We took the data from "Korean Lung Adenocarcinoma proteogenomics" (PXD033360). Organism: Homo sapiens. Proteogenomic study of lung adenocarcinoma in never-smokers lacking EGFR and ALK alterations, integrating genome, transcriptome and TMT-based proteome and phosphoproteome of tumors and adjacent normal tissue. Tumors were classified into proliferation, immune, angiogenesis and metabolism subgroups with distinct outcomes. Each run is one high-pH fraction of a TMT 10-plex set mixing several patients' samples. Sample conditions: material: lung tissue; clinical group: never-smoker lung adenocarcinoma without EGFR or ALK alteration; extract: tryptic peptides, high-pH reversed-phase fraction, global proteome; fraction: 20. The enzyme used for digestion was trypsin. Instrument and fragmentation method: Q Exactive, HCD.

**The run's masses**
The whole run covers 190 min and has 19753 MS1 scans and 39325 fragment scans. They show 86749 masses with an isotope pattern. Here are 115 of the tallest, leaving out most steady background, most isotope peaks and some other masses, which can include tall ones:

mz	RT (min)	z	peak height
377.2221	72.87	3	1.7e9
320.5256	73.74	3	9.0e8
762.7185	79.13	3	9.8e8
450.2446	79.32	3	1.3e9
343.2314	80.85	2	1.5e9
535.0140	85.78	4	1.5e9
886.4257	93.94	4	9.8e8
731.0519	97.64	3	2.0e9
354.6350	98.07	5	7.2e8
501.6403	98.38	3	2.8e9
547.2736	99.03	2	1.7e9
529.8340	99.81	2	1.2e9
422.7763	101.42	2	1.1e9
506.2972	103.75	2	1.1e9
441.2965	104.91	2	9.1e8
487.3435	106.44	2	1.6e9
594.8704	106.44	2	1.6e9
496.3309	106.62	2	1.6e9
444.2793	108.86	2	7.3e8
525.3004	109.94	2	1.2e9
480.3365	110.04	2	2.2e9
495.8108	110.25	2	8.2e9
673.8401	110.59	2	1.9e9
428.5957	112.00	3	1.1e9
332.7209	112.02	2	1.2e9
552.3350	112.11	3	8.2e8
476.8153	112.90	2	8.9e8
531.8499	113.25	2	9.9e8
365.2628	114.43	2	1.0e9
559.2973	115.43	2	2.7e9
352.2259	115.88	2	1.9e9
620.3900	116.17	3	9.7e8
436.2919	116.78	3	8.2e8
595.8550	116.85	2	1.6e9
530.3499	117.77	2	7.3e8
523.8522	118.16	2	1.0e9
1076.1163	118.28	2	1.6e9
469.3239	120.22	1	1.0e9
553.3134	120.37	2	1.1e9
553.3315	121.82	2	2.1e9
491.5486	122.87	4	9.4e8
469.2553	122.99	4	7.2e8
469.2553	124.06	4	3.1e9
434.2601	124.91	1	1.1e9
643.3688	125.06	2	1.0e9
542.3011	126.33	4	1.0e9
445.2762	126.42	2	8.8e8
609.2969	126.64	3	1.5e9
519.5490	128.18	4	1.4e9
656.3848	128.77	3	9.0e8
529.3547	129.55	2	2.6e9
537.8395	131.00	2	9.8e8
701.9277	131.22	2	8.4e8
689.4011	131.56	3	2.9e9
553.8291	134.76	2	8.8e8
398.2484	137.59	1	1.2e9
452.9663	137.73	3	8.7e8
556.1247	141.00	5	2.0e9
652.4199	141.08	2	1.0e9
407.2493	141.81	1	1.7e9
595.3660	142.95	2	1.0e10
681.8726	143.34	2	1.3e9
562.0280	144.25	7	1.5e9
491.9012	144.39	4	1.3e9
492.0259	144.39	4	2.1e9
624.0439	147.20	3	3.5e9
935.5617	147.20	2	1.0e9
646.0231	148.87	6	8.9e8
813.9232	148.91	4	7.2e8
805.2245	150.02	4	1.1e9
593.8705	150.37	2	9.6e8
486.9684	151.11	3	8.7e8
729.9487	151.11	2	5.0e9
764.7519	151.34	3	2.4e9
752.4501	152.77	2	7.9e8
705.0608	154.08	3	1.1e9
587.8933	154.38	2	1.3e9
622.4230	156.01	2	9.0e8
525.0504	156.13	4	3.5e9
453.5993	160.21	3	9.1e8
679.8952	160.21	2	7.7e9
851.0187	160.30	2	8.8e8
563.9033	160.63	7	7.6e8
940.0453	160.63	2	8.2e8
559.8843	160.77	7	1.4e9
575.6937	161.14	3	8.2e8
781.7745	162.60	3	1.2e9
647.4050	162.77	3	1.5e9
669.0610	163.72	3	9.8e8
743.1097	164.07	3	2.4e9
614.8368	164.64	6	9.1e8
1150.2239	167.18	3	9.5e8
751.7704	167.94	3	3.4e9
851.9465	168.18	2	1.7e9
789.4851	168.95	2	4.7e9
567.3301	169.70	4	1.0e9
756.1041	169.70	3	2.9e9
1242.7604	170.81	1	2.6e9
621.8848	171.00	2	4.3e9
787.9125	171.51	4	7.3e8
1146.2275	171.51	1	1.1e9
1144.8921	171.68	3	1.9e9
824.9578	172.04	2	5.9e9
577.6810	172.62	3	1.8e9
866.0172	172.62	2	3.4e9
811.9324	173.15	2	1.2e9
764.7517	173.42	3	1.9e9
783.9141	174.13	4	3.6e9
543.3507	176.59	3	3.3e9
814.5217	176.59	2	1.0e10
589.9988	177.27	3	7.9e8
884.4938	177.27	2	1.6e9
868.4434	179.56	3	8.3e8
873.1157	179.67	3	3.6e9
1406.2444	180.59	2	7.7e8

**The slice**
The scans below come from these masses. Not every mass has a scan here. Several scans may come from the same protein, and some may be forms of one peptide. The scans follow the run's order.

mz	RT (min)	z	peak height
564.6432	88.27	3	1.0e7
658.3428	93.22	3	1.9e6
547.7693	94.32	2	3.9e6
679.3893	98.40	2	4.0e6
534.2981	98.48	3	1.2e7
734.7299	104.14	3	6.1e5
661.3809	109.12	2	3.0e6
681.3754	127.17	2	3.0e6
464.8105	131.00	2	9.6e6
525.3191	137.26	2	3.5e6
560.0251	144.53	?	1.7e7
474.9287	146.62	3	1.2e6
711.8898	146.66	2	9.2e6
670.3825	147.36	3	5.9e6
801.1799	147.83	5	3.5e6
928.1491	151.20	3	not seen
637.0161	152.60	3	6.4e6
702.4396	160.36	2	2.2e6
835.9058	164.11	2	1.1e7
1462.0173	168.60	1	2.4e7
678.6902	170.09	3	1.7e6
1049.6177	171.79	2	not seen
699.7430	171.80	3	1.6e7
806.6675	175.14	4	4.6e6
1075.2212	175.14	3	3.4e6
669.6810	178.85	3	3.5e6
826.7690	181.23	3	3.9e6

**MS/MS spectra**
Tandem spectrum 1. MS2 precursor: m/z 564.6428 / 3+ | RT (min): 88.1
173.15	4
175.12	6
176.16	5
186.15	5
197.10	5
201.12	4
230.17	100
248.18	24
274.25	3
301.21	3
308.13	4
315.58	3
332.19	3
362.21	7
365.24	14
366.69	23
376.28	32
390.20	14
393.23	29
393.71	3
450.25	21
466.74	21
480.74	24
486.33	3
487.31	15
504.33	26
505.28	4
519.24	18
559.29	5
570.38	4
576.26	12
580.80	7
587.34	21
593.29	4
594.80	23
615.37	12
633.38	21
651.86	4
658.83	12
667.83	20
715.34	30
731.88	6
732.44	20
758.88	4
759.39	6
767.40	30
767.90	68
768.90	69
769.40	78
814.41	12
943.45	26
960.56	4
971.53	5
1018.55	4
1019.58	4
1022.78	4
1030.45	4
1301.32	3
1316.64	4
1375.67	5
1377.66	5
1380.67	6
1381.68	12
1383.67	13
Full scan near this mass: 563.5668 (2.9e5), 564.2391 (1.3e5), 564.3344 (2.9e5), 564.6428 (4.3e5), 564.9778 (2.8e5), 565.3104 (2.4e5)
Peptide matches:
  (tmt)-C(cam)EGRVEVEQK(tmt) | near certain
Source protein: CD5 antigen-like (CD5L, O43866)
Fragment matches: whole tag 230.17, a1 362.21, b4++ 366.69, y1 376.28, b1 390.20, b6++ 480.74, y2-NH3 487.31, y2 504.33, b2 519.24, b3 576.26, y8++ 587.34, b8++ 594.80, y3-H2O 615.37, y3 633.38, y9++ 651.86, b9++ 658.83, b4-NH3 715.34, y4 732.44, b5-NH3 814.41, b6-NH3 943.45, y6 960.56, b9 1316.64

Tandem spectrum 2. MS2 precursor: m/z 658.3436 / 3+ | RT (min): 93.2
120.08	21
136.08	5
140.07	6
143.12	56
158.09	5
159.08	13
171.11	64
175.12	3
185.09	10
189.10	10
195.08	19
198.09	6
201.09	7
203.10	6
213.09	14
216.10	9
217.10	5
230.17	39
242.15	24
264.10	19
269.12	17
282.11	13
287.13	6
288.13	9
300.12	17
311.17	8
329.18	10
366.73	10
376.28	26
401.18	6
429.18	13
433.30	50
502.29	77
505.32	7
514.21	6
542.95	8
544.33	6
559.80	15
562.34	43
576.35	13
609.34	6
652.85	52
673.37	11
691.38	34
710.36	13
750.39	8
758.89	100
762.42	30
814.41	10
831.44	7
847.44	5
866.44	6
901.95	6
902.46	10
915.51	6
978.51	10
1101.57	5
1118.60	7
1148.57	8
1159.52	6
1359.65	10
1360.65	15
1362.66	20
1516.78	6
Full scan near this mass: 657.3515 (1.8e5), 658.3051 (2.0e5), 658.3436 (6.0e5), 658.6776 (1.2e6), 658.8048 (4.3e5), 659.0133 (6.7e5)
Peptide matches:
  AVASQPDSVDAAERAEK(tmt) | near certain
Source protein: 4'-phosphopantetheine phosphatase (PANK4, Q9NVE7)
Fragment matches: a2 143.12, int AS 159.08, b2 171.11, int PD-CO 185.09, int SQ-H2O 198.09, int AE 201.09, int PD 213.09, int SQ 216.10, whole tag 230.17, b3 242.15, int ASQ-H2O 269.12, int PDS-H2O 282.11, int ASQ 287.13, int PDS 300.12, b4-H2O 311.17, b4 329.18, y4++ 366.73, y1 376.28, y7++ 502.29, y2 505.32, int PDSVD 514.21, y8++ 559.80, y3 576.35, y9++ 609.34, y10++ 652.85, y11++ 710.36, y12-NH3++ 750.39, y12++ 758.89, y13-NH3++ 814.41, y14++ 866.44, y15++ 901.95, y15++ 13C 902.46, y6-NH3 915.51, y8-NH3 1101.57, y8 1118.60, y12 1516.78

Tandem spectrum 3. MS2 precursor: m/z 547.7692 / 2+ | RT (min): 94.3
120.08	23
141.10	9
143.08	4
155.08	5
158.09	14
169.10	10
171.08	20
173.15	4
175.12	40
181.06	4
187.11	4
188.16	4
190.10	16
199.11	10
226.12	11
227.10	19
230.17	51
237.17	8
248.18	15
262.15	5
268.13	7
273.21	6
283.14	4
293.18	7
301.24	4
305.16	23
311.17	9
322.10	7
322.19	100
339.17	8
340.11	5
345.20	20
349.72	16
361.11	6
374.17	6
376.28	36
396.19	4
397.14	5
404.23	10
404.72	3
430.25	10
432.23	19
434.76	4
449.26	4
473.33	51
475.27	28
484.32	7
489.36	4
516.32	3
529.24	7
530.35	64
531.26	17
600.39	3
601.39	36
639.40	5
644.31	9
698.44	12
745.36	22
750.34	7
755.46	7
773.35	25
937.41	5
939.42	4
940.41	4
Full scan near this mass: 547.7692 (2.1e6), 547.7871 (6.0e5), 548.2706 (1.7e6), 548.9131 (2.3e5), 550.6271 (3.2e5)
Peptide matches:
  (tmt)-DSDPEFR | very likely
Source protein: 4'-phosphopantetheine phosphatase (PANK4, Q9NVE7)
Fragment matches: immonium F 120.08, y1-NH3 158.09, y1 175.12, whole tag 230.17, y2-NH3 305.16, y2 322.19, b1 345.20, int PEF 374.17, a2 404.23, b2 432.23, b3-H2O 529.24, y4-NH3 531.26, b4 644.31, a5 745.36, y6 750.34, b5 773.35

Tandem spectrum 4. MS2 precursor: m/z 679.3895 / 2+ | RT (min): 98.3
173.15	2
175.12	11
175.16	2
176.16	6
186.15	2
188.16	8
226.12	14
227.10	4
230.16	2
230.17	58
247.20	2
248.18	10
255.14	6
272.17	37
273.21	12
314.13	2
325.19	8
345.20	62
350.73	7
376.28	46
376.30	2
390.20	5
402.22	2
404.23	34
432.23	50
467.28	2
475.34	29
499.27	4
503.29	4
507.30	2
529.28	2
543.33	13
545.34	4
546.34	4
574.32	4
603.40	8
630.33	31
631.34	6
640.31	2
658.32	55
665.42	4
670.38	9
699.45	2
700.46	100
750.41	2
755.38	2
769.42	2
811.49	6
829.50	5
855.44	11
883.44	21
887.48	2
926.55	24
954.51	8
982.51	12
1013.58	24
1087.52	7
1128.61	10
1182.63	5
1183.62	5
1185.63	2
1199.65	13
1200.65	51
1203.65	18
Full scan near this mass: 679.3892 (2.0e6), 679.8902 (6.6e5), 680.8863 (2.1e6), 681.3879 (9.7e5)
Peptide matches:
  (tmt)-DSPEPQVK(tmt) | near certain
Source protein: Calmin (CLMN, Q96JQ2)
Fragment matches: int PQ 226.12, int PE 227.10, whole tag 230.17, int SPE 314.13, int PQV 325.19, b1 345.20, y4++ 350.73, y1 376.28, a2 404.23, b2 432.23, y2 475.34, y7++ 507.30, b3 529.28, y3 603.40, a4 630.33, b4-H2O 640.31, b4 658.32, prec-H2O++ 670.38, y4 700.46, b5 755.38, y5-H2O 811.49, y5 829.50, a6 855.44, b6 883.44, y6 926.55, a7 954.51, b7 982.51, y7 1013.58

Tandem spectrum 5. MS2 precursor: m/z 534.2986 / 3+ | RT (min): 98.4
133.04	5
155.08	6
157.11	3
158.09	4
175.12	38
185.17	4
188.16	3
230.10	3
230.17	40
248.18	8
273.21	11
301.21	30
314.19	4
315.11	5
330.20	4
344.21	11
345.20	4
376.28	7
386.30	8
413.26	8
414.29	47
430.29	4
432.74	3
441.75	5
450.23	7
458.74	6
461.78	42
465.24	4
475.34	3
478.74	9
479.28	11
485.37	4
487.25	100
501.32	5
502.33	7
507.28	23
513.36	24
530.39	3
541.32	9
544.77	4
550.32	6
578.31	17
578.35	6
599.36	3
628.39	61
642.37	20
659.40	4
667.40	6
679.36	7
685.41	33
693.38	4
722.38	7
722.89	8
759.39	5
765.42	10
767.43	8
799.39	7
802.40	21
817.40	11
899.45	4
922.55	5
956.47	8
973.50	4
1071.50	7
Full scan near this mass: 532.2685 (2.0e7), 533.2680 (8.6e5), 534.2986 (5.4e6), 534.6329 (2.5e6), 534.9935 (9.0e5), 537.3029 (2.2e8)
Peptide matches:
  (tmt)-ALVDGPC(cam)TQVRR | near certain
Source protein: Large ribosomal subunit protein eL14 (RPL14, P50914)
Fragment matches: immonium C(cam) 133.04, int GP 155.08, y1-H2O 157.11, y1-NH3 158.09, y1 175.12, whole tag 230.17, a1 273.21, b1 301.21, y2-NH3 314.19, int GPC(cam) 315.11, y5++ 330.20, a2 386.30, y3-NH3 413.26, b2 414.29, y3 430.29, y7-NH3++ 450.23, y7++ 458.74, y8-NH3++ 478.74, a3 485.37, y8++ 487.25, b3 513.36, y4-NH3 541.32, y9++ 544.77, b4 628.39, y5-NH3 642.37, y5 659.40, b5-H2O 667.40, b5 685.41, y6-NH3 802.40, y7-NH3 899.45, y8-NH3 956.47, y8 973.50, y9-NH3 1071.50

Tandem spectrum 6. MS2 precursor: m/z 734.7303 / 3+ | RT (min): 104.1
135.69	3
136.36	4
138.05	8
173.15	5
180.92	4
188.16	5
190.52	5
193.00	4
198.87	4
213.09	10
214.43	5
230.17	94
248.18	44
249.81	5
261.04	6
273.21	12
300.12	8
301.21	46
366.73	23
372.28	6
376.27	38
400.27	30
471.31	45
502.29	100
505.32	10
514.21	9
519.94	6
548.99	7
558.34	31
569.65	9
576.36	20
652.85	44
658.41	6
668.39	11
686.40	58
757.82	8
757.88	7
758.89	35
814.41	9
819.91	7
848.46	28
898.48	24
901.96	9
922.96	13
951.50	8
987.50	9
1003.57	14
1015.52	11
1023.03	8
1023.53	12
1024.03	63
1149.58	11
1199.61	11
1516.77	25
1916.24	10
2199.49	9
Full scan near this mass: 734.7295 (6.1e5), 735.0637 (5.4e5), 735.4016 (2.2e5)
Compared with scan 2, this peptide measures about 229.16 Da heavier. Recurring here: that scan's y2, y3, y4++, y7++, y10++, y12, y12++ and y15++. Shifted by that mass: that scan's b2 to 400.27, b3 to 471.31, b4 to 558.34.
Peptide matches:
  (tmt)-AVASQPDSVDAAERAEK(tmt) | near certain
Source protein: 4'-phosphopantetheine phosphatase (PANK4, Q9NVE7)
Fragment matches: int PD 213.09, whole tag 230.17, a1 273.21, int PDS 300.12, b1 301.21, y4++ 366.73, a2 372.28, y1 376.27, b2 400.27, b3 471.31, y7++ 502.29, y2 505.32, int PDSVD 514.21, b4 558.34, y3 576.36, y10++ 652.85, a5 658.41, b5-H2O 668.39, b5 686.40, y12++ 758.89, y13-NH3++ 814.41, b7 898.48, y15++ 901.96, y16++ 951.50, y7 1003.57, b10 1199.61, y12 1516.77

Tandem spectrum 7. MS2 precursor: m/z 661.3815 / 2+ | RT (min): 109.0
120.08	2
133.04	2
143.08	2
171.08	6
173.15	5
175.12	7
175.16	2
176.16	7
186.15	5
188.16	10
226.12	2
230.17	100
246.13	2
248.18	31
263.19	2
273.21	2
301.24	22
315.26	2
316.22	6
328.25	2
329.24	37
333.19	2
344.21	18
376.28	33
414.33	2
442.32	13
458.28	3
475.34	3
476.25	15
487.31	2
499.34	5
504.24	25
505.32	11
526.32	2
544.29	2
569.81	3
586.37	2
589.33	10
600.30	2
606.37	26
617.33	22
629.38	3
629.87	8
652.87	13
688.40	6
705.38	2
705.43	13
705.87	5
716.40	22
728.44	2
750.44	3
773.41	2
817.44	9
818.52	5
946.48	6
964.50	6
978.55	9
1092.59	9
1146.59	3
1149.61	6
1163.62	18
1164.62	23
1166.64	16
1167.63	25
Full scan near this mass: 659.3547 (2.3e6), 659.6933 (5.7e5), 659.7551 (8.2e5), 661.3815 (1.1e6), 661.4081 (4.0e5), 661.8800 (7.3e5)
Peptide matches:
  (tmt)-NC(cam)LVTEK(tmt) | near certain
Source protein: Tyrosine-protein kinase Fes/Fps (FES, P07332)
Fragment matches: immonium C(cam) 133.04, whole tag 230.17, a1 316.22, b1 344.21, y1 376.28, a2 476.25, y2-H2O 487.31, b2 504.24, y2 505.32, a3 589.33, b3-NH3 600.30, y3 606.37, b3 617.33, prec-NH3++ 652.87, y4-NH3 688.40, y4 705.43, b4 716.40, b5 817.44, y5 818.52, b6 946.48, y6 978.55

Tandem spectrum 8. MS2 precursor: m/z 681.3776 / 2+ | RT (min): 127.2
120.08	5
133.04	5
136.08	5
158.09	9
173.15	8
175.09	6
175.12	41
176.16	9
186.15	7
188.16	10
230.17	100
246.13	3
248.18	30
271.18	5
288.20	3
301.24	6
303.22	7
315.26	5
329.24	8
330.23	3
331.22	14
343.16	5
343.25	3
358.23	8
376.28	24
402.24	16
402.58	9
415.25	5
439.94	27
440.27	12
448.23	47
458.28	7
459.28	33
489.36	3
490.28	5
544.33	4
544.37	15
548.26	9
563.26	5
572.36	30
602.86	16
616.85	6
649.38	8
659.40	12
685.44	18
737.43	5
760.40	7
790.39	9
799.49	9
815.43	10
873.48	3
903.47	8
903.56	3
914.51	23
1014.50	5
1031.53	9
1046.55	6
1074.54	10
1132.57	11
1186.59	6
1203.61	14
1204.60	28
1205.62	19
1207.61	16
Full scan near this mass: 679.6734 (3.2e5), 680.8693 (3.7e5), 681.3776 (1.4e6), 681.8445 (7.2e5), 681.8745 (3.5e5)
Peptide matches:
  (tmt)-TQILNDC(cam)LR | very likely
Source protein: Dedicator of cytokinesis protein 9 (DOCK9, Q9BZ29)
Fragment matches: immonium C(cam) 133.04, y1-NH3 158.09, y1 175.12, whole tag 230.17, y2-NH3 271.18, y2 288.20, a1 303.22, b1 331.22, int LND 343.16, y3 448.23, b2 459.28, a3 544.37, y4 563.26, b3 572.36, b4 685.44, y6 790.39, b5 799.49, y7 903.47, b6 914.51, y8-NH3 1014.50, y8 1031.53, a7 1046.55, b7 1074.54

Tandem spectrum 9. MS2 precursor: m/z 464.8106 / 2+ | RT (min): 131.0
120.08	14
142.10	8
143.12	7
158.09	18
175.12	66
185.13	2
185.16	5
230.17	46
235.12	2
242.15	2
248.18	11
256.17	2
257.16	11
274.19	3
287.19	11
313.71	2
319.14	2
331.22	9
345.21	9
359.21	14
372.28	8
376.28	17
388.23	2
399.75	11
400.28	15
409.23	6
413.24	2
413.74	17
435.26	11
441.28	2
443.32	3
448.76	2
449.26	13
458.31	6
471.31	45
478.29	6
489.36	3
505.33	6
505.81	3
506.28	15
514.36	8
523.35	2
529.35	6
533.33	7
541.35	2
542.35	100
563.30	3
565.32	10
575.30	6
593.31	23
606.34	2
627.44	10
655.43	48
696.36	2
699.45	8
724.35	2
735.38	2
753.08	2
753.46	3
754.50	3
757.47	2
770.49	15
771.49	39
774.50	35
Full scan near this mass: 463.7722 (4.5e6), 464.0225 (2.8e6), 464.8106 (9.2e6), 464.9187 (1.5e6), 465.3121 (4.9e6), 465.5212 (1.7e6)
Peptide matches:
  (tmt)-GLAALVR | near certain
Source protein: 4'-phosphopantetheine phosphatase (PANK4, Q9NVE7)
Fragment matches: y1-NH3 158.09, y1 175.12, int LA 185.13, whole tag 230.17, int LAA 256.17, y2-NH3 257.16, y2 274.19, b1 287.19, a2 372.28, b2 400.28, y4-NH3 441.28, a3 443.32, y4 458.31, b3 471.31, a4 514.36, y5 529.35, b4 542.35, a5 627.44, b5 655.43, b6 754.50

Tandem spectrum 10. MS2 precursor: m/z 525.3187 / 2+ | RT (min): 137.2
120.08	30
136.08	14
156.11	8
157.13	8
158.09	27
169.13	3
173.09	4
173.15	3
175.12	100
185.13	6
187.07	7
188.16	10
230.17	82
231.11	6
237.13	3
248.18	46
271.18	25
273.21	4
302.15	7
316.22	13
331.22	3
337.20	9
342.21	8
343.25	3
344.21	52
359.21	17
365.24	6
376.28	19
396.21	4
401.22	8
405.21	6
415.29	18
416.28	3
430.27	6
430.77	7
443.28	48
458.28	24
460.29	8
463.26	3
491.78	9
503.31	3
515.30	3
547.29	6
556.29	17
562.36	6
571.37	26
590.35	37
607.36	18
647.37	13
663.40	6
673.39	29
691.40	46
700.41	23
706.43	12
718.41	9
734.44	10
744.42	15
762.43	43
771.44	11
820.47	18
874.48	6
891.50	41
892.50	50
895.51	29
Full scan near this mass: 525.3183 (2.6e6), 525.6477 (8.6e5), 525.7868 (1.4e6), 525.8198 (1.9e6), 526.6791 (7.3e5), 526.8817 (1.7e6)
Peptide matches:
  (tmt)-NVFTALR | near certain
Source protein: Dedicator of cytokinesis protein 9 (DOCK9, Q9BZ29)
Fragment matches: immonium F 120.08, int AL-CO 157.13, y1-NH3 158.09, int TA 173.09, y1 175.12, int AL 185.13, whole tag 230.17, y2-NH3 271.18, a1 316.22, y3-NH3 342.21, b1 344.21, a2 415.29, b2 443.28, y4 460.29, a3 562.36, b3 590.35, y5 607.36, a4 663.40, b4-H2O 673.39, b4 691.40, y6 706.43, a5 734.44, b5-H2O 744.42, b5 762.43

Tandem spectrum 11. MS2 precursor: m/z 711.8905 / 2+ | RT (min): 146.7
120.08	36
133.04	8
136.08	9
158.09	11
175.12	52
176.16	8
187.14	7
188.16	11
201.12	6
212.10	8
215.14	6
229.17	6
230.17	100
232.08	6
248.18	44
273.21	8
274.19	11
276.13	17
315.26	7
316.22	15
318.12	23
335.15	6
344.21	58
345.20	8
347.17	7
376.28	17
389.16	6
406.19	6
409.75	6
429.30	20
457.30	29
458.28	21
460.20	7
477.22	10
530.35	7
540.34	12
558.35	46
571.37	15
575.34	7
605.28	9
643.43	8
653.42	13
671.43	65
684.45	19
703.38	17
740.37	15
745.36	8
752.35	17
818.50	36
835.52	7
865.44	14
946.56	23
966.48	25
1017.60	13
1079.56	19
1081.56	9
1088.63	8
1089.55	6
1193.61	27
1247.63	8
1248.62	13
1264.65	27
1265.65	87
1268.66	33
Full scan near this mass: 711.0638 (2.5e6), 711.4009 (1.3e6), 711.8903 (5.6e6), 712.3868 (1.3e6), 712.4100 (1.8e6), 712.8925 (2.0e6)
Peptide matches:
  (tmt)-NLTLFQAAC(cam)R | near certain
Source protein: Unconventional myosin-XVIIIa (MYO18A, Q92614)
Fragment matches: immonium F 120.08, immonium C(cam) 133.04, y1-NH3 158.09, y1 175.12, int LT-CO 187.14, int LT 215.14, whole tag 230.17, int AC(cam) 232.08, int FQ 276.13, a1 316.22, y2-NH3 318.12, y2 335.15, b1 344.21, int FQA 347.17, y3-NH3 389.16, y3 406.19, a2 429.30, b2 457.30, y4-NH3 460.20, y4 477.22, a3 530.35, b3-H2O 540.34, b3 558.35, y5 605.28, a4 643.43, b4-H2O 653.42, b4 671.43, prec-NH3++ 703.38, y6 752.35, b5 818.50, y7 865.44, b6 946.56, y8 966.48, b7 1017.60, y9 1079.56, b8 1088.63
Likely interfering peptide: (tmt)-IDIIPNPQER, charge 2, m/z 712.41; its peaks: b2 458.28, b3 571.37, b4 684.45, y6 740.37, y9 1081.56

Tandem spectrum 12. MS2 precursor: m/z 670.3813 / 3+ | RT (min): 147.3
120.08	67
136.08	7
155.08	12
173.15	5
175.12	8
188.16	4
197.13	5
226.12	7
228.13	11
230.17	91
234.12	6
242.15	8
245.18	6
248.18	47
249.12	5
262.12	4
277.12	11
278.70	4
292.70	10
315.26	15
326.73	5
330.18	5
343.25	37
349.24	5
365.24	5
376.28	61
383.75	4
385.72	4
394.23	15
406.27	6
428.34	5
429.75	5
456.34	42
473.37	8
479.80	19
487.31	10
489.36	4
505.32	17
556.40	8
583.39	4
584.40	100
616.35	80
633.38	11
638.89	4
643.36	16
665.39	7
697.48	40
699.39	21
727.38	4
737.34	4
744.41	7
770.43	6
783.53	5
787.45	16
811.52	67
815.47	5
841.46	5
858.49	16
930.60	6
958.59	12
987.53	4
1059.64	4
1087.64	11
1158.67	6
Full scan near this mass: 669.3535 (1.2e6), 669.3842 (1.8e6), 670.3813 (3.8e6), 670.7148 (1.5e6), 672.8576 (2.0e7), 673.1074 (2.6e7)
Peptide matches:
  (tmt)-ILQLNFEAAM(ox)QEK(tmt) | very likely
Source protein: Dedicator of cytokinesis protein 9 (DOCK9, Q9BZ29)
Fragment matches: immonium F 120.08, int LN 228.13, whole tag 230.17, int NF-CO 234.12, int LQ 242.15, int FE-CO 249.12, int NF 262.12, int FE 277.12, a1 315.26, b1 343.25, y1 376.28, a2 428.34, b2 456.34, y2-H2O 487.31, y2 505.32, a3 556.40, b3 584.40, y3-NH3 616.35, y3 633.38, b4 697.48, a5 783.53, y5-CH4SO 787.45, b5 811.52, y6-CH4SO 858.49, a6 930.60, b6 958.59, y7-CH4SO 987.53, a7 1059.64, b7 1087.64, b8 1158.67

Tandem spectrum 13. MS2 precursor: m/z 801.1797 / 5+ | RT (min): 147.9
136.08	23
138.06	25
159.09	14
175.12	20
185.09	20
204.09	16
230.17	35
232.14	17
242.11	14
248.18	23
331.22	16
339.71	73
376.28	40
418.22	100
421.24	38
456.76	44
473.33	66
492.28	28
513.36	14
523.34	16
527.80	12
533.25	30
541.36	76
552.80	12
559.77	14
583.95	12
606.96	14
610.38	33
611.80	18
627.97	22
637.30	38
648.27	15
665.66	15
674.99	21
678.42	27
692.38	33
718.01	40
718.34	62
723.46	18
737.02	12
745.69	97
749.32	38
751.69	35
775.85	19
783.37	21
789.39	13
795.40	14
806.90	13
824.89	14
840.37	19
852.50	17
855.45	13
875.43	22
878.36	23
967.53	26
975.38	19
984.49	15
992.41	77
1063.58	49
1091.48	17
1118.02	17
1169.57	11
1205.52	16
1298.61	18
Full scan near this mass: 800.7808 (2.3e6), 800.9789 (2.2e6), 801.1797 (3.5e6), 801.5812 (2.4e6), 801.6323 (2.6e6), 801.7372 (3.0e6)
Peptide matches:
  (tmt)-TPLHYAAANC(cam)HFHC(cam)IETLVTTGANVNETDDWGR selected as M+2 | near certain
Source protein: Serine/threonine-protein phosphatase 6 regulatory ankyrin repeat subunit B (ANKRD44, Q8N8A2)
Fragment matches: immonium Y 136.08, immonium W 159.09, y1 175.12, whole tag 230.17, y2 232.14, b1 331.22, b4++ 339.71, y3 418.22, b5++ 421.24, b6++ 456.76, b7++ 492.28, a3 513.36, b3-H2O 523.34, b8++ 527.80, y4 533.25, b3 541.36, b13+++ 583.95, b14+++ 637.30, y5 648.27, b15+++ 674.99, b4 678.42, b16+++ 718.01, b16+++ 13C 718.34, y6 749.32, b17+++ 751.69, b18+++ 789.39, b12++ 806.90, b13++ 875.43, y7 878.36, y8-NH3 975.38, y8 992.41, y9 1091.48, b17-H2O++ 1118.02, y10 1205.52

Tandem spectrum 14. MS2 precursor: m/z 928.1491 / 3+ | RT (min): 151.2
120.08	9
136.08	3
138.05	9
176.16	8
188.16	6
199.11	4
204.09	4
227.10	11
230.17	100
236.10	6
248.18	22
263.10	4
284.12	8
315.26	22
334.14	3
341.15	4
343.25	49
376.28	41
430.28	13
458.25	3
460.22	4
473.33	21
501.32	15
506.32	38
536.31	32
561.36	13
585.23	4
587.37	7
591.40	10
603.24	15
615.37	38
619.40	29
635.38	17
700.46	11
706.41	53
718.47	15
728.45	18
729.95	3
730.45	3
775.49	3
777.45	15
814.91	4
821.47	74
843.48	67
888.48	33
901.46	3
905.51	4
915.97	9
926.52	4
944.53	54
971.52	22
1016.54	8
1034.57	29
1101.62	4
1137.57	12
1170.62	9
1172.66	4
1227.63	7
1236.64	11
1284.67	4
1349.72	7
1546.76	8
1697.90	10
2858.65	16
Peptide matches:
  (tmt)-ISANIDTPEGGFDAIM(ox)QAAVC(cam)K(tmt) | very likely
Source protein: Integrin beta-6 (ITGB6, P18564)
Fragment matches: immonium F 120.08, int TP 199.11, int PE 227.10, whole tag 230.17, int FD 263.10, int PEG 284.12, a1 315.26, int FDA 334.14, int PEGG 341.15, b1 343.25, y1 376.28, b2 430.28, a3 473.33, b3 501.32, y2 536.31, a4 587.37, int PEGGFD 603.24, b4 615.37, y3 635.38, a5 700.46, y4 706.41, b5 728.45, y5 777.45, b6 843.48, y6-NH3 888.48, y6 905.51, b7-H2O 926.52, b7 944.53, y8-CH4SO 1101.62, b9 1170.62, b10 1227.63, b11 1284.67, b13 1546.76

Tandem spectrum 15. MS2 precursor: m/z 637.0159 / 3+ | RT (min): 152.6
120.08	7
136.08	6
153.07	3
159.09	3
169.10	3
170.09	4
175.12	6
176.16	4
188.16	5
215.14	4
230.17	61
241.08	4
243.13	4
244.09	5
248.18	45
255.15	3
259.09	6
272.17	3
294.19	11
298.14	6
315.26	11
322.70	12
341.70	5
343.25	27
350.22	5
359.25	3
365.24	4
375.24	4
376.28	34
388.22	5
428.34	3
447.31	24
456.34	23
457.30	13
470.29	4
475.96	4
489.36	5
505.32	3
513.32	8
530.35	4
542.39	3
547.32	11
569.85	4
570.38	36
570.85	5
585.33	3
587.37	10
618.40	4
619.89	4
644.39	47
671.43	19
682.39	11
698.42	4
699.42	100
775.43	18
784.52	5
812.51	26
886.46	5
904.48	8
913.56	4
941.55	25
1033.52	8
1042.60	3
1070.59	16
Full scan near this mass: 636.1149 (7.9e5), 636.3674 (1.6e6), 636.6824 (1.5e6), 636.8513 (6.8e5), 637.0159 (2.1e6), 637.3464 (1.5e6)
Peptide matches:
  (tmt)-LINEIEEM(ox)GGMAK(tmt) | toss-up
  (tmt)-LINEIEEMGGM(ox)AK(tmt) | long shot
Source protein: Methylmalonyl-CoA mutase, mitochondrial (MMUT, P22033)
Fragment matches (best match): int EI-CO 215.14, whole tag 230.17, int EE-H2O 241.08, int EI 243.13, int NE 244.09, int EE 259.09, a1 315.26, b1 343.25, y1-NH3 359.25, y1 376.28, a2 428.34, y2 447.31, b2 456.34, a3 542.39, b3 570.38, a4 671.43, b4 699.42, y6-CH4SO 775.43, a5 784.52, b5 812.51, y7-CH4SO 904.48, a6 913.56, b6 941.55, y8-CH4SO 1033.52, a7 1042.60, b7 1070.59

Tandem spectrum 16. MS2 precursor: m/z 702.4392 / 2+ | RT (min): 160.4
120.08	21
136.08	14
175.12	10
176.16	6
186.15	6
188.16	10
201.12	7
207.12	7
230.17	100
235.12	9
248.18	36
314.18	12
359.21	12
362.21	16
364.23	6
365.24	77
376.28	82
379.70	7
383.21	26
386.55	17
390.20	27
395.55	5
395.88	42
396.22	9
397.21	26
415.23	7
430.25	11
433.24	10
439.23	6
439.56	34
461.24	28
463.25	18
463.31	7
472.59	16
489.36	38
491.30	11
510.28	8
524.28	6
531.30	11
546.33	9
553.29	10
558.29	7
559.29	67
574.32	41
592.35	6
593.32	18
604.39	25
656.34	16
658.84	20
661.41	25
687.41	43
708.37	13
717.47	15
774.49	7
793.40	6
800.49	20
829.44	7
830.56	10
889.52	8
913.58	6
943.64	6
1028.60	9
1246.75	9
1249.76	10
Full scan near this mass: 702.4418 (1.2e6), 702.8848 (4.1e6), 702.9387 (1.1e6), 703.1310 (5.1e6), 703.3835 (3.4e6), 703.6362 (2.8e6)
Peptide matches:
  (tmt)-C(cam)ALLILDK(tmt) | near certain
Source protein: Serine/threonine-protein phosphatase 6 regulatory ankyrin repeat subunit B (ANKRD44, Q8N8A2)
Fragment matches: whole tag 230.17, a1 362.21, y1 376.28, b1 390.20, a2 433.24, b2 461.24, y2 491.30, a3 546.33, b3 574.32, y3 604.39, b4 687.41, y4 717.47, b5 800.49, y5 830.56, b6 913.58, y6 943.64, b7 1028.60

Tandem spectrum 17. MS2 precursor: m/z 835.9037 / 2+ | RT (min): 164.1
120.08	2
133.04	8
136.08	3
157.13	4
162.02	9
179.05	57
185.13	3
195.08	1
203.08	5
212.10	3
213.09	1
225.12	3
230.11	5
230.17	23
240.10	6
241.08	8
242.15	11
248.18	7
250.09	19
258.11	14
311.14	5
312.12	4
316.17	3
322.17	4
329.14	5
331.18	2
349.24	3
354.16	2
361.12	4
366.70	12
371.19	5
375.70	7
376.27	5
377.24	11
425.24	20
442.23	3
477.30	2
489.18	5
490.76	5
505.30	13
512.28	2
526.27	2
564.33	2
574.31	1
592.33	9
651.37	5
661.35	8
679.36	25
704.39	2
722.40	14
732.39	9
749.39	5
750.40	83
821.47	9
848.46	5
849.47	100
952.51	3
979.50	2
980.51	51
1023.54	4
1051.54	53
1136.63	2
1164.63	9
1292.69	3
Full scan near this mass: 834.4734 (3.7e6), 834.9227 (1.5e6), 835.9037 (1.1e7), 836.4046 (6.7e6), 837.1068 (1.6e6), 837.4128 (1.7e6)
Peptide matches:
  (tmt)-FQSSAVMALQEAC(cam) | near certain
Source protein: Histone H3.1 (H3C1, P68431) (or a close relative)
Fragment matches: immonium F 120.08, immonium C(cam) 133.04, int AL-CO 157.13, y1 179.05, int AL 185.13, int MA 203.08, int QE-CO 230.11, whole tag 230.17, int QE-H2O 240.10, int LQ 242.15, y2 250.09, int QE 258.11, int QEA-H2O 311.14, int MAL 316.17, int QEA 329.14, a1 349.24, y3-H2O 361.12, int LQE 371.19, b1 377.24, int ALQE 442.23, a2 477.30, y4-H2O 489.18, b2 505.30, a3 564.33, b3-H2O 574.31, b3 592.33, a4 651.37, b4-H2O 661.35, b4 679.36, a5 722.40, b5-H2O 732.39, b5 750.40, a6 821.47, b6 849.47, a7 952.51, b7 980.51, a8 1023.54, b8 1051.54, a9 1136.63, b9 1164.63, b10 1292.69

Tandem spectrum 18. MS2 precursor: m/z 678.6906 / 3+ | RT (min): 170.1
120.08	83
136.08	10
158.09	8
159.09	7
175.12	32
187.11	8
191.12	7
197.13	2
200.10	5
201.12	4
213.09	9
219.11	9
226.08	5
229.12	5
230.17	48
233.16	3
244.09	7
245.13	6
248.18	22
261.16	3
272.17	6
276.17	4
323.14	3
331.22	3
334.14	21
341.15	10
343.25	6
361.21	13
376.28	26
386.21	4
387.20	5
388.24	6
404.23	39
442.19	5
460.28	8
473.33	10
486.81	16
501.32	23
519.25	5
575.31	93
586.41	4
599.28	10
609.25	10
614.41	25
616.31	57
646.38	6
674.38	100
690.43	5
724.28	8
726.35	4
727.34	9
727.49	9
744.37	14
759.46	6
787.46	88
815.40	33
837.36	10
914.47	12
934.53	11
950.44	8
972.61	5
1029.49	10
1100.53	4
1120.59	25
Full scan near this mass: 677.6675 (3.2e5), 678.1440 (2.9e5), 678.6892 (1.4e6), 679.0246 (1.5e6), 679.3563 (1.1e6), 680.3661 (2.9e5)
Peptide matches:
  (tmt)-MVDVIFADVAQPDQTR | near certain
Source protein: rRNA 2'-O-methyltransferase fibrillarin (FBL, P22087)
Fragment matches: immonium F 120.08, y1-NH3 158.09, y1 175.12, int FA-CO 191.12, int AQ 200.10, int PD 213.09, int FA 219.11, whole tag 230.17, int IF-CO 233.16, int DQ 244.09, int IF 261.16, y2 276.17, int FAD 334.14, int QPD 341.15, b1 361.21, y3-H2O 386.21, y3-NH3 387.20, y3 404.23, int PDQT 442.19, b2 460.28, y4 519.25, b3 575.31, y5-NH3 599.28, y5 616.31, a4 646.38, b4 674.38, y6-H2O 726.35, y6-NH3 727.34, y6 744.37, a5 759.46, b5 787.46, y7 815.40, y8 914.47, b6 934.53, y9 1029.49, y10 1100.53, b8 1120.59

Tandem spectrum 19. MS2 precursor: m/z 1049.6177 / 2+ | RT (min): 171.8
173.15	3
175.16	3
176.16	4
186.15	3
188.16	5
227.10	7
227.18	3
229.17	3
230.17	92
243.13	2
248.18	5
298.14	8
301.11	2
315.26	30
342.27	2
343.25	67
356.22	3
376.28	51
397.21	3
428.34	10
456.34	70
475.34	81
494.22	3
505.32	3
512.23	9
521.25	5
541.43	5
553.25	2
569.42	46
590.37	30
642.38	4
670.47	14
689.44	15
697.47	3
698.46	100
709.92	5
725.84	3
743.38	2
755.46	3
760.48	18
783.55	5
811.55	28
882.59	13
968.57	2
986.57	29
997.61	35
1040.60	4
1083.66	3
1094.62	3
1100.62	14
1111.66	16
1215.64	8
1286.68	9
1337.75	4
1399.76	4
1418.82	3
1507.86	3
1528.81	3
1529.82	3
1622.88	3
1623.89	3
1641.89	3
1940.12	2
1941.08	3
Peptide matches:
  (tmt)-LLLEIADNPEAVDVK(tmt) selected as M+1 | near certain
Source protein: Serine/threonine-protein phosphatase 6 regulatory ankyrin repeat subunit B (ANKRD44, Q8N8A2)
Fragment matches: int PE 227.10, int LL 227.18, whole tag 230.17, int LE 243.13, int PEA 298.14, int ADN 301.11, a1 315.26, b1 343.25, int LLE 356.22, y1 376.28, int PEAV 397.21, a2 428.34, b2 456.34, y2 475.34, int PEAVD 512.23, a3 541.43, b3 569.42, y3 590.37, a4 670.47, y4 689.44, b4 698.46, y5 760.48, a5 783.55, b5 811.55, b6 882.59, y7-H2O 968.57, y7 986.57, b7 997.61, prec-NH3++ 1040.60, a8 1083.66, b8-NH3 1094.62, y8 1100.62, b8 1111.66, y9 1215.64, y10 1286.68, b10 1337.75, y11 1399.76, b12 1507.86, y12 1528.81, y12 13C 1529.82, b13 1622.88, y13-H2O 1623.89, y13 1641.89

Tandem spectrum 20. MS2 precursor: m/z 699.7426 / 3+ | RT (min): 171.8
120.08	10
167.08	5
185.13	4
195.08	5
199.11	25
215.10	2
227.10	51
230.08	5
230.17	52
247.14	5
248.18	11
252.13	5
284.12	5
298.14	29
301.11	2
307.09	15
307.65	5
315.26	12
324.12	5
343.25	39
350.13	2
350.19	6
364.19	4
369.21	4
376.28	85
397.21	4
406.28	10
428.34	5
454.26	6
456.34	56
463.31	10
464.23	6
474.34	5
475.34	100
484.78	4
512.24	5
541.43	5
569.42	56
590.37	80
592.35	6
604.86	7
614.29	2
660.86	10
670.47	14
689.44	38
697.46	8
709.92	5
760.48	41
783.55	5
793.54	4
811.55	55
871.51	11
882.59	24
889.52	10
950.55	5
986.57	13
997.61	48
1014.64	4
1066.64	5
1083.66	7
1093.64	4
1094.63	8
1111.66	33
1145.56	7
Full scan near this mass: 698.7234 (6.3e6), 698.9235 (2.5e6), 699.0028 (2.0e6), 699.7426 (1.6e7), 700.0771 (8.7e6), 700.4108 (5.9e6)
Peptide matches:
  (tmt)-LLLEIADNPEAVDVK(tmt) | near certain
Source protein: Serine/threonine-protein phosphatase 6 regulatory ankyrin repeat subunit B (ANKRD44, Q8N8A2)
Fragment matches: int IA 185.13, int PE-CO 199.11, int VD 215.10, int PE 227.10, int DN 230.08, whole tag 230.17, int PEA 298.14, int ADN 301.11, a1 315.26, b1 343.25, y1 376.28, int PEAV 397.21, a2 428.34, b2 456.34, y2 475.34, y7-H2O++ 484.78, int PEAVD 512.24, a3 541.43, b3 569.42, y3 590.37, y4 689.44, y5 760.48, a5 783.55, b5-H2O 793.54, b5 811.55, y6-H2O 871.51, b6 882.59, y6 889.52, y7 986.57, b7 997.61, a8 1083.66, b8-H2O 1093.64, b8-NH3 1094.63, b8 1111.66

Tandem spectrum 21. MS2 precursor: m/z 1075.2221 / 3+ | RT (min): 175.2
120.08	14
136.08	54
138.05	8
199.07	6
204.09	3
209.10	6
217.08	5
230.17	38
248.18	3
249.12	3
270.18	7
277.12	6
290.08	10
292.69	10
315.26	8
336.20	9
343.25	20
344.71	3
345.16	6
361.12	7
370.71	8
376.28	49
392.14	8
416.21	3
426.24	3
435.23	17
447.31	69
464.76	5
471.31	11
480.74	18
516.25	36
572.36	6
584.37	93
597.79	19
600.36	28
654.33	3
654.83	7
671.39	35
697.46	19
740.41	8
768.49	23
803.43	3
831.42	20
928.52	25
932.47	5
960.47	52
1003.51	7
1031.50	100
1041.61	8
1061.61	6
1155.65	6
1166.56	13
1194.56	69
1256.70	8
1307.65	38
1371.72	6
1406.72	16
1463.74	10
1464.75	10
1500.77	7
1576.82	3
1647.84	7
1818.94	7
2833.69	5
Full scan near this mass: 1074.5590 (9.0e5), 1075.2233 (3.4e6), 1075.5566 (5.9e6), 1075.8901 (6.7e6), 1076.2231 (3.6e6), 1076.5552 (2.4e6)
Peptide matches:
  (tmt)-LQEAC(cam)EAYLVGLFEDTNLC(cam)AIHAK(tmt) | near certain
Source protein: Histone H3.1 (H3C1, P68431)
Fragment matches: immonium F 120.08, immonium Y 136.08, int DT-H2O 199.07, int HA 209.10, int DT 217.08, whole tag 230.17, int FE-CO 249.12, int LVG 270.18, int FE 277.12, int C(cam)E 290.08, y3++ 292.69, a1 315.26, b1 343.25, int LC(cam)A 345.16, int EAC(cam) 361.12, y1 376.28, int FED 392.14, y2 447.31, y6++ 464.76, b2 471.31, a3 572.36, y3 584.37, b3 600.36, b4 671.39, y4 697.46, y5 768.49, a5 803.43, b5 831.42, y6 928.52, a6 932.47, b6 960.47, a7 1003.51, b7 1031.50, y7 1041.61, y8 1155.65, a8 1166.56, b8 1194.56, y9 1256.70, b9 1307.65, y10 1371.72, b10 1406.72, b11 1463.74, b11 13C 1464.75, y11 1500.77, b12 1576.82, y12 1647.84

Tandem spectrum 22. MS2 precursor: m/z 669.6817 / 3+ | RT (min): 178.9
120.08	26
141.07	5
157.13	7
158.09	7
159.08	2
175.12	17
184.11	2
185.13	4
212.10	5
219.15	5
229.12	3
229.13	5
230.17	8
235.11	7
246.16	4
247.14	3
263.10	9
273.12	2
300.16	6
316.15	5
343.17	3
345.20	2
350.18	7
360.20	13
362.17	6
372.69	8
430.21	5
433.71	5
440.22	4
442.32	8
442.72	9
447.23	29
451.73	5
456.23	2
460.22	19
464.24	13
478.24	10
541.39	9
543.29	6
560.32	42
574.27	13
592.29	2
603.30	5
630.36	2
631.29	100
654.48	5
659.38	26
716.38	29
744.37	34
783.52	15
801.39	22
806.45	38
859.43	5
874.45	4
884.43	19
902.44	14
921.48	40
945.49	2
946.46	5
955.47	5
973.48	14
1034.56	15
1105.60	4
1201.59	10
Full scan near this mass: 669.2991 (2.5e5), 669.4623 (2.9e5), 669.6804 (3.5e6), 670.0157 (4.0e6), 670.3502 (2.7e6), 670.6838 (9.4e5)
Peptide matches:
  (tmt)-DDNGIGTAIDFVLSNAR | near certain
Source protein: Mitochondrial dynamics protein MIEF1 (MIEF1, Q9NQG6)
Fragment matches: immonium F 120.08, int GT-H2O 141.07, int AI-CO 157.13, y1-NH3 158.09, int GT 159.08, y1 175.12, int AI 185.13, int FV-CO 219.15, int ID 229.12, y2-NH3 229.13, whole tag 230.17, int DF-CO 235.11, y2 246.16, int FV 247.14, int DF 263.10, int SNA 273.12, int AID 300.16, y3-NH3 343.17, b1 345.20, y3 360.20, int DFV 362.17, y4-NH3 430.21, y4 447.23, b2 460.22, y5-NH3 543.29, y5 560.32, b3 574.27, a4 603.30, b4 631.29, y6 659.38, a5 716.38, b5 744.37, b6 801.39, y7 806.45, a7 874.45, b7-H2O 884.43, b7 902.44, y8 921.48, a8 945.49, b8-H2O 955.47, b8 973.48, y9 1034.56, y10 1105.60, b10 1201.59

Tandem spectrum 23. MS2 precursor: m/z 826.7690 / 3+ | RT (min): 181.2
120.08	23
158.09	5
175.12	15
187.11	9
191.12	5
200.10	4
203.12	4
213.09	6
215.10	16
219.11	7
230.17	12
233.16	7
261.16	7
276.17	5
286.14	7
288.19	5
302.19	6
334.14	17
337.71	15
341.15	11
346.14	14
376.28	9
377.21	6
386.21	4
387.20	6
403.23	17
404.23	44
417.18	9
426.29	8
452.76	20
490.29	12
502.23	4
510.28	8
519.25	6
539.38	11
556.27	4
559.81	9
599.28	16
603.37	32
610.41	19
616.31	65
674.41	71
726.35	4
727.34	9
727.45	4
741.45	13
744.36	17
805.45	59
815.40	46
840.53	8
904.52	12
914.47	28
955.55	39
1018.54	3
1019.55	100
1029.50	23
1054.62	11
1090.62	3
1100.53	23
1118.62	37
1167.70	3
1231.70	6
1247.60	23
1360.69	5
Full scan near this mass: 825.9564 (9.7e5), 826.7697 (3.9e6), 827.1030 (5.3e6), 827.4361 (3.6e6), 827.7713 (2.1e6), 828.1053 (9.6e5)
Compared with scan 18, the neutral mass is about 444.24 Da heavier. The peaks in common include scan 18's y3, y4, y5, y6, y7, y8, y9 and y10. Moved by the same mass: that scan's b1 to 805.45 (b5 here), b2 to 904.52 (b6 here), b3 to 1019.55 (b7 here), b4 to 1118.62 (b8 here), b5 to 1231.70 (b9 here).
Peptide matches:
  (tmt)-M(ox)LIAMVDVIFADVAQPDQTR | near certain
Source protein: rRNA 2'-O-methyltransferase fibrillarin (FBL, P22087)
Fragment matches: immonium F 120.08, y1-NH3 158.09, y1 175.12, int VD-CO 187.11, int FA-CO 191.12, int AQ 200.10, int PD 213.09, int VD 215.10, int FA 219.11, whole tag 230.17, int IF-CO 233.16, int IF 261.16, y2 276.17, int ADV 286.14, int FAD 334.14, int QPD 341.15, int MVD 346.14, b1 377.21, y3-H2O 386.21, y3-NH3 387.20, y3 404.23, int AMVD 417.18, b2-CH4SO 426.29, b2 490.29, y4-NH3 502.23, y4 519.25, b3-CH4SO 539.38, y5-NH3 599.28, b3 603.37, b4-CH4SO 610.41, y5 616.31, b4 674.41, y6-H2O 726.35, y6-NH3 727.34, b5-CH4SO 741.45, y6 744.36, b5 805.45, y7 815.40, b6-CH4SO 840.53, b6 904.52, y8 914.47, b7-CH4SO 955.55, b7 1019.55, y9 1029.50, b8-CH4SO 1054.62, a8 1090.62, y10 1100.53, b8 1118.62, b9-CH4SO 1167.70, b9 1231.70, y11 1247.60, y12 1360.69

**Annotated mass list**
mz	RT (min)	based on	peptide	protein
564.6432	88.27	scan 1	(tmt)-C(cam)EGRVEVEQK(tmt)	CD5L
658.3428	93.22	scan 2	AVASQPDSVDAAERAEK(tmt)	PANK4
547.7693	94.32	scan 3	(tmt)-DSDPEFR	PANK4
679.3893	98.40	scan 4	(tmt)-DSPEPQVK(tmt)	CLMN
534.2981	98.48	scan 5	(tmt)-ALVDGPC(cam)TQVRR	RPL14
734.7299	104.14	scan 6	(tmt)-AVASQPDSVDAAERAEK(tmt)	PANK4
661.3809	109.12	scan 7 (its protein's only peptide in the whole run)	(tmt)-NC(cam)LVTEK(tmt)	FES (rests on one peptide)
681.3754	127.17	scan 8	(tmt)-TQILNDC(cam)LR	DOCK9
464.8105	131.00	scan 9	(tmt)-GLAALVR	PANK4
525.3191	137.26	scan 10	(tmt)-NVFTALR	DOCK9
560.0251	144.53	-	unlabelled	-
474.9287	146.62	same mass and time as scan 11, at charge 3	(tmt)-NLTLFQAAC(cam)R	MYO18A
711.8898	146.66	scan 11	(tmt)-NLTLFQAAC(cam)R	MYO18A
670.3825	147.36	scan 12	(tmt)-ILQLNFEAAM(ox)QEK(tmt)	DOCK9
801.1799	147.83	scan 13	(tmt)-TPLHYAAANC(cam)HFHC(cam)IETLVTTGANVNETDDWGR selected as M+2	ANKRD44
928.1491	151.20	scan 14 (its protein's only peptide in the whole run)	(tmt)-ISANIDTPEGGFDAIM(ox)QAAVC(cam)K(tmt)	ITGB6 (rests on one peptide)
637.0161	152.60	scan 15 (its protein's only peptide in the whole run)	(tmt)-LINEIEEM(ox)GGMAK(tmt) (site uncertain)	MMUT (rests on one peptide)
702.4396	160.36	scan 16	(tmt)-C(cam)ALLILDK(tmt)	ANKRD44
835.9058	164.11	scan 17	(tmt)-FQSSAVMALQEAC(cam)	H3C1 (or a close relative)
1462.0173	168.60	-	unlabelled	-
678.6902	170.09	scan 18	(tmt)-MVDVIFADVAQPDQTR	FBL
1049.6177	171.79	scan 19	(tmt)-LLLEIADNPEAVDVK(tmt) selected as M+1	ANKRD44
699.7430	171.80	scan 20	(tmt)-LLLEIADNPEAVDVK(tmt)	ANKRD44
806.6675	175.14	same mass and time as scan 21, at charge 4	(tmt)-LQEAC(cam)EAYLVGLFEDTNLC(cam)AIHAK(tmt)	H3C1
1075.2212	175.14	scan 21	(tmt)-LQEAC(cam)EAYLVGLFEDTNLC(cam)AIHAK(tmt)	H3C1
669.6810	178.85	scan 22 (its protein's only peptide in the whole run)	(tmt)-DDNGIGTAIDFVLSNAR	MIEF1 (rests on one peptide)
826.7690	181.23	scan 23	(tmt)-M(ox)LIAMVDVIFADVAQPDQTR	FBL

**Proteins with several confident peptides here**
- Scans 2, 3, 6 and 9: 3 peptides of 4'-phosphopantetheine phosphatase (PANK4, Q9NVE7). These scans cover residues 172-178, 463-479 and 708-714 of its 773 residues.
- Scans 8, 10 and 12: 3 peptides of Dedicator of cytokinesis protein 9 (DOCK9, Q9BZ29). These scans cover residues 63-71, 279-291 and 1451-1457 of its 2069 residues.
- Scans 13, 16, 19 and 20: 3 peptides of Serine/threonine-protein phosphatase 6 regulatory ankyrin repeat subunit B (ANKRD44, Q8N8A2). These scans cover residues 440-472, 652-666 and 921-928 of its 993 residues.
- Scans 17 and 21: 2 peptides of Histone H3.1 (H3C1, P68431). These scans cover residues 85-116 of its 136 residues. 1 of the peptides could also come from a close relative.
- Scans 18 and 23: 2 peptides of rRNA 2'-O-methyltransferase fibrillarin (FBL, P22087). These scans cover residues 225-244 of its 321 residues.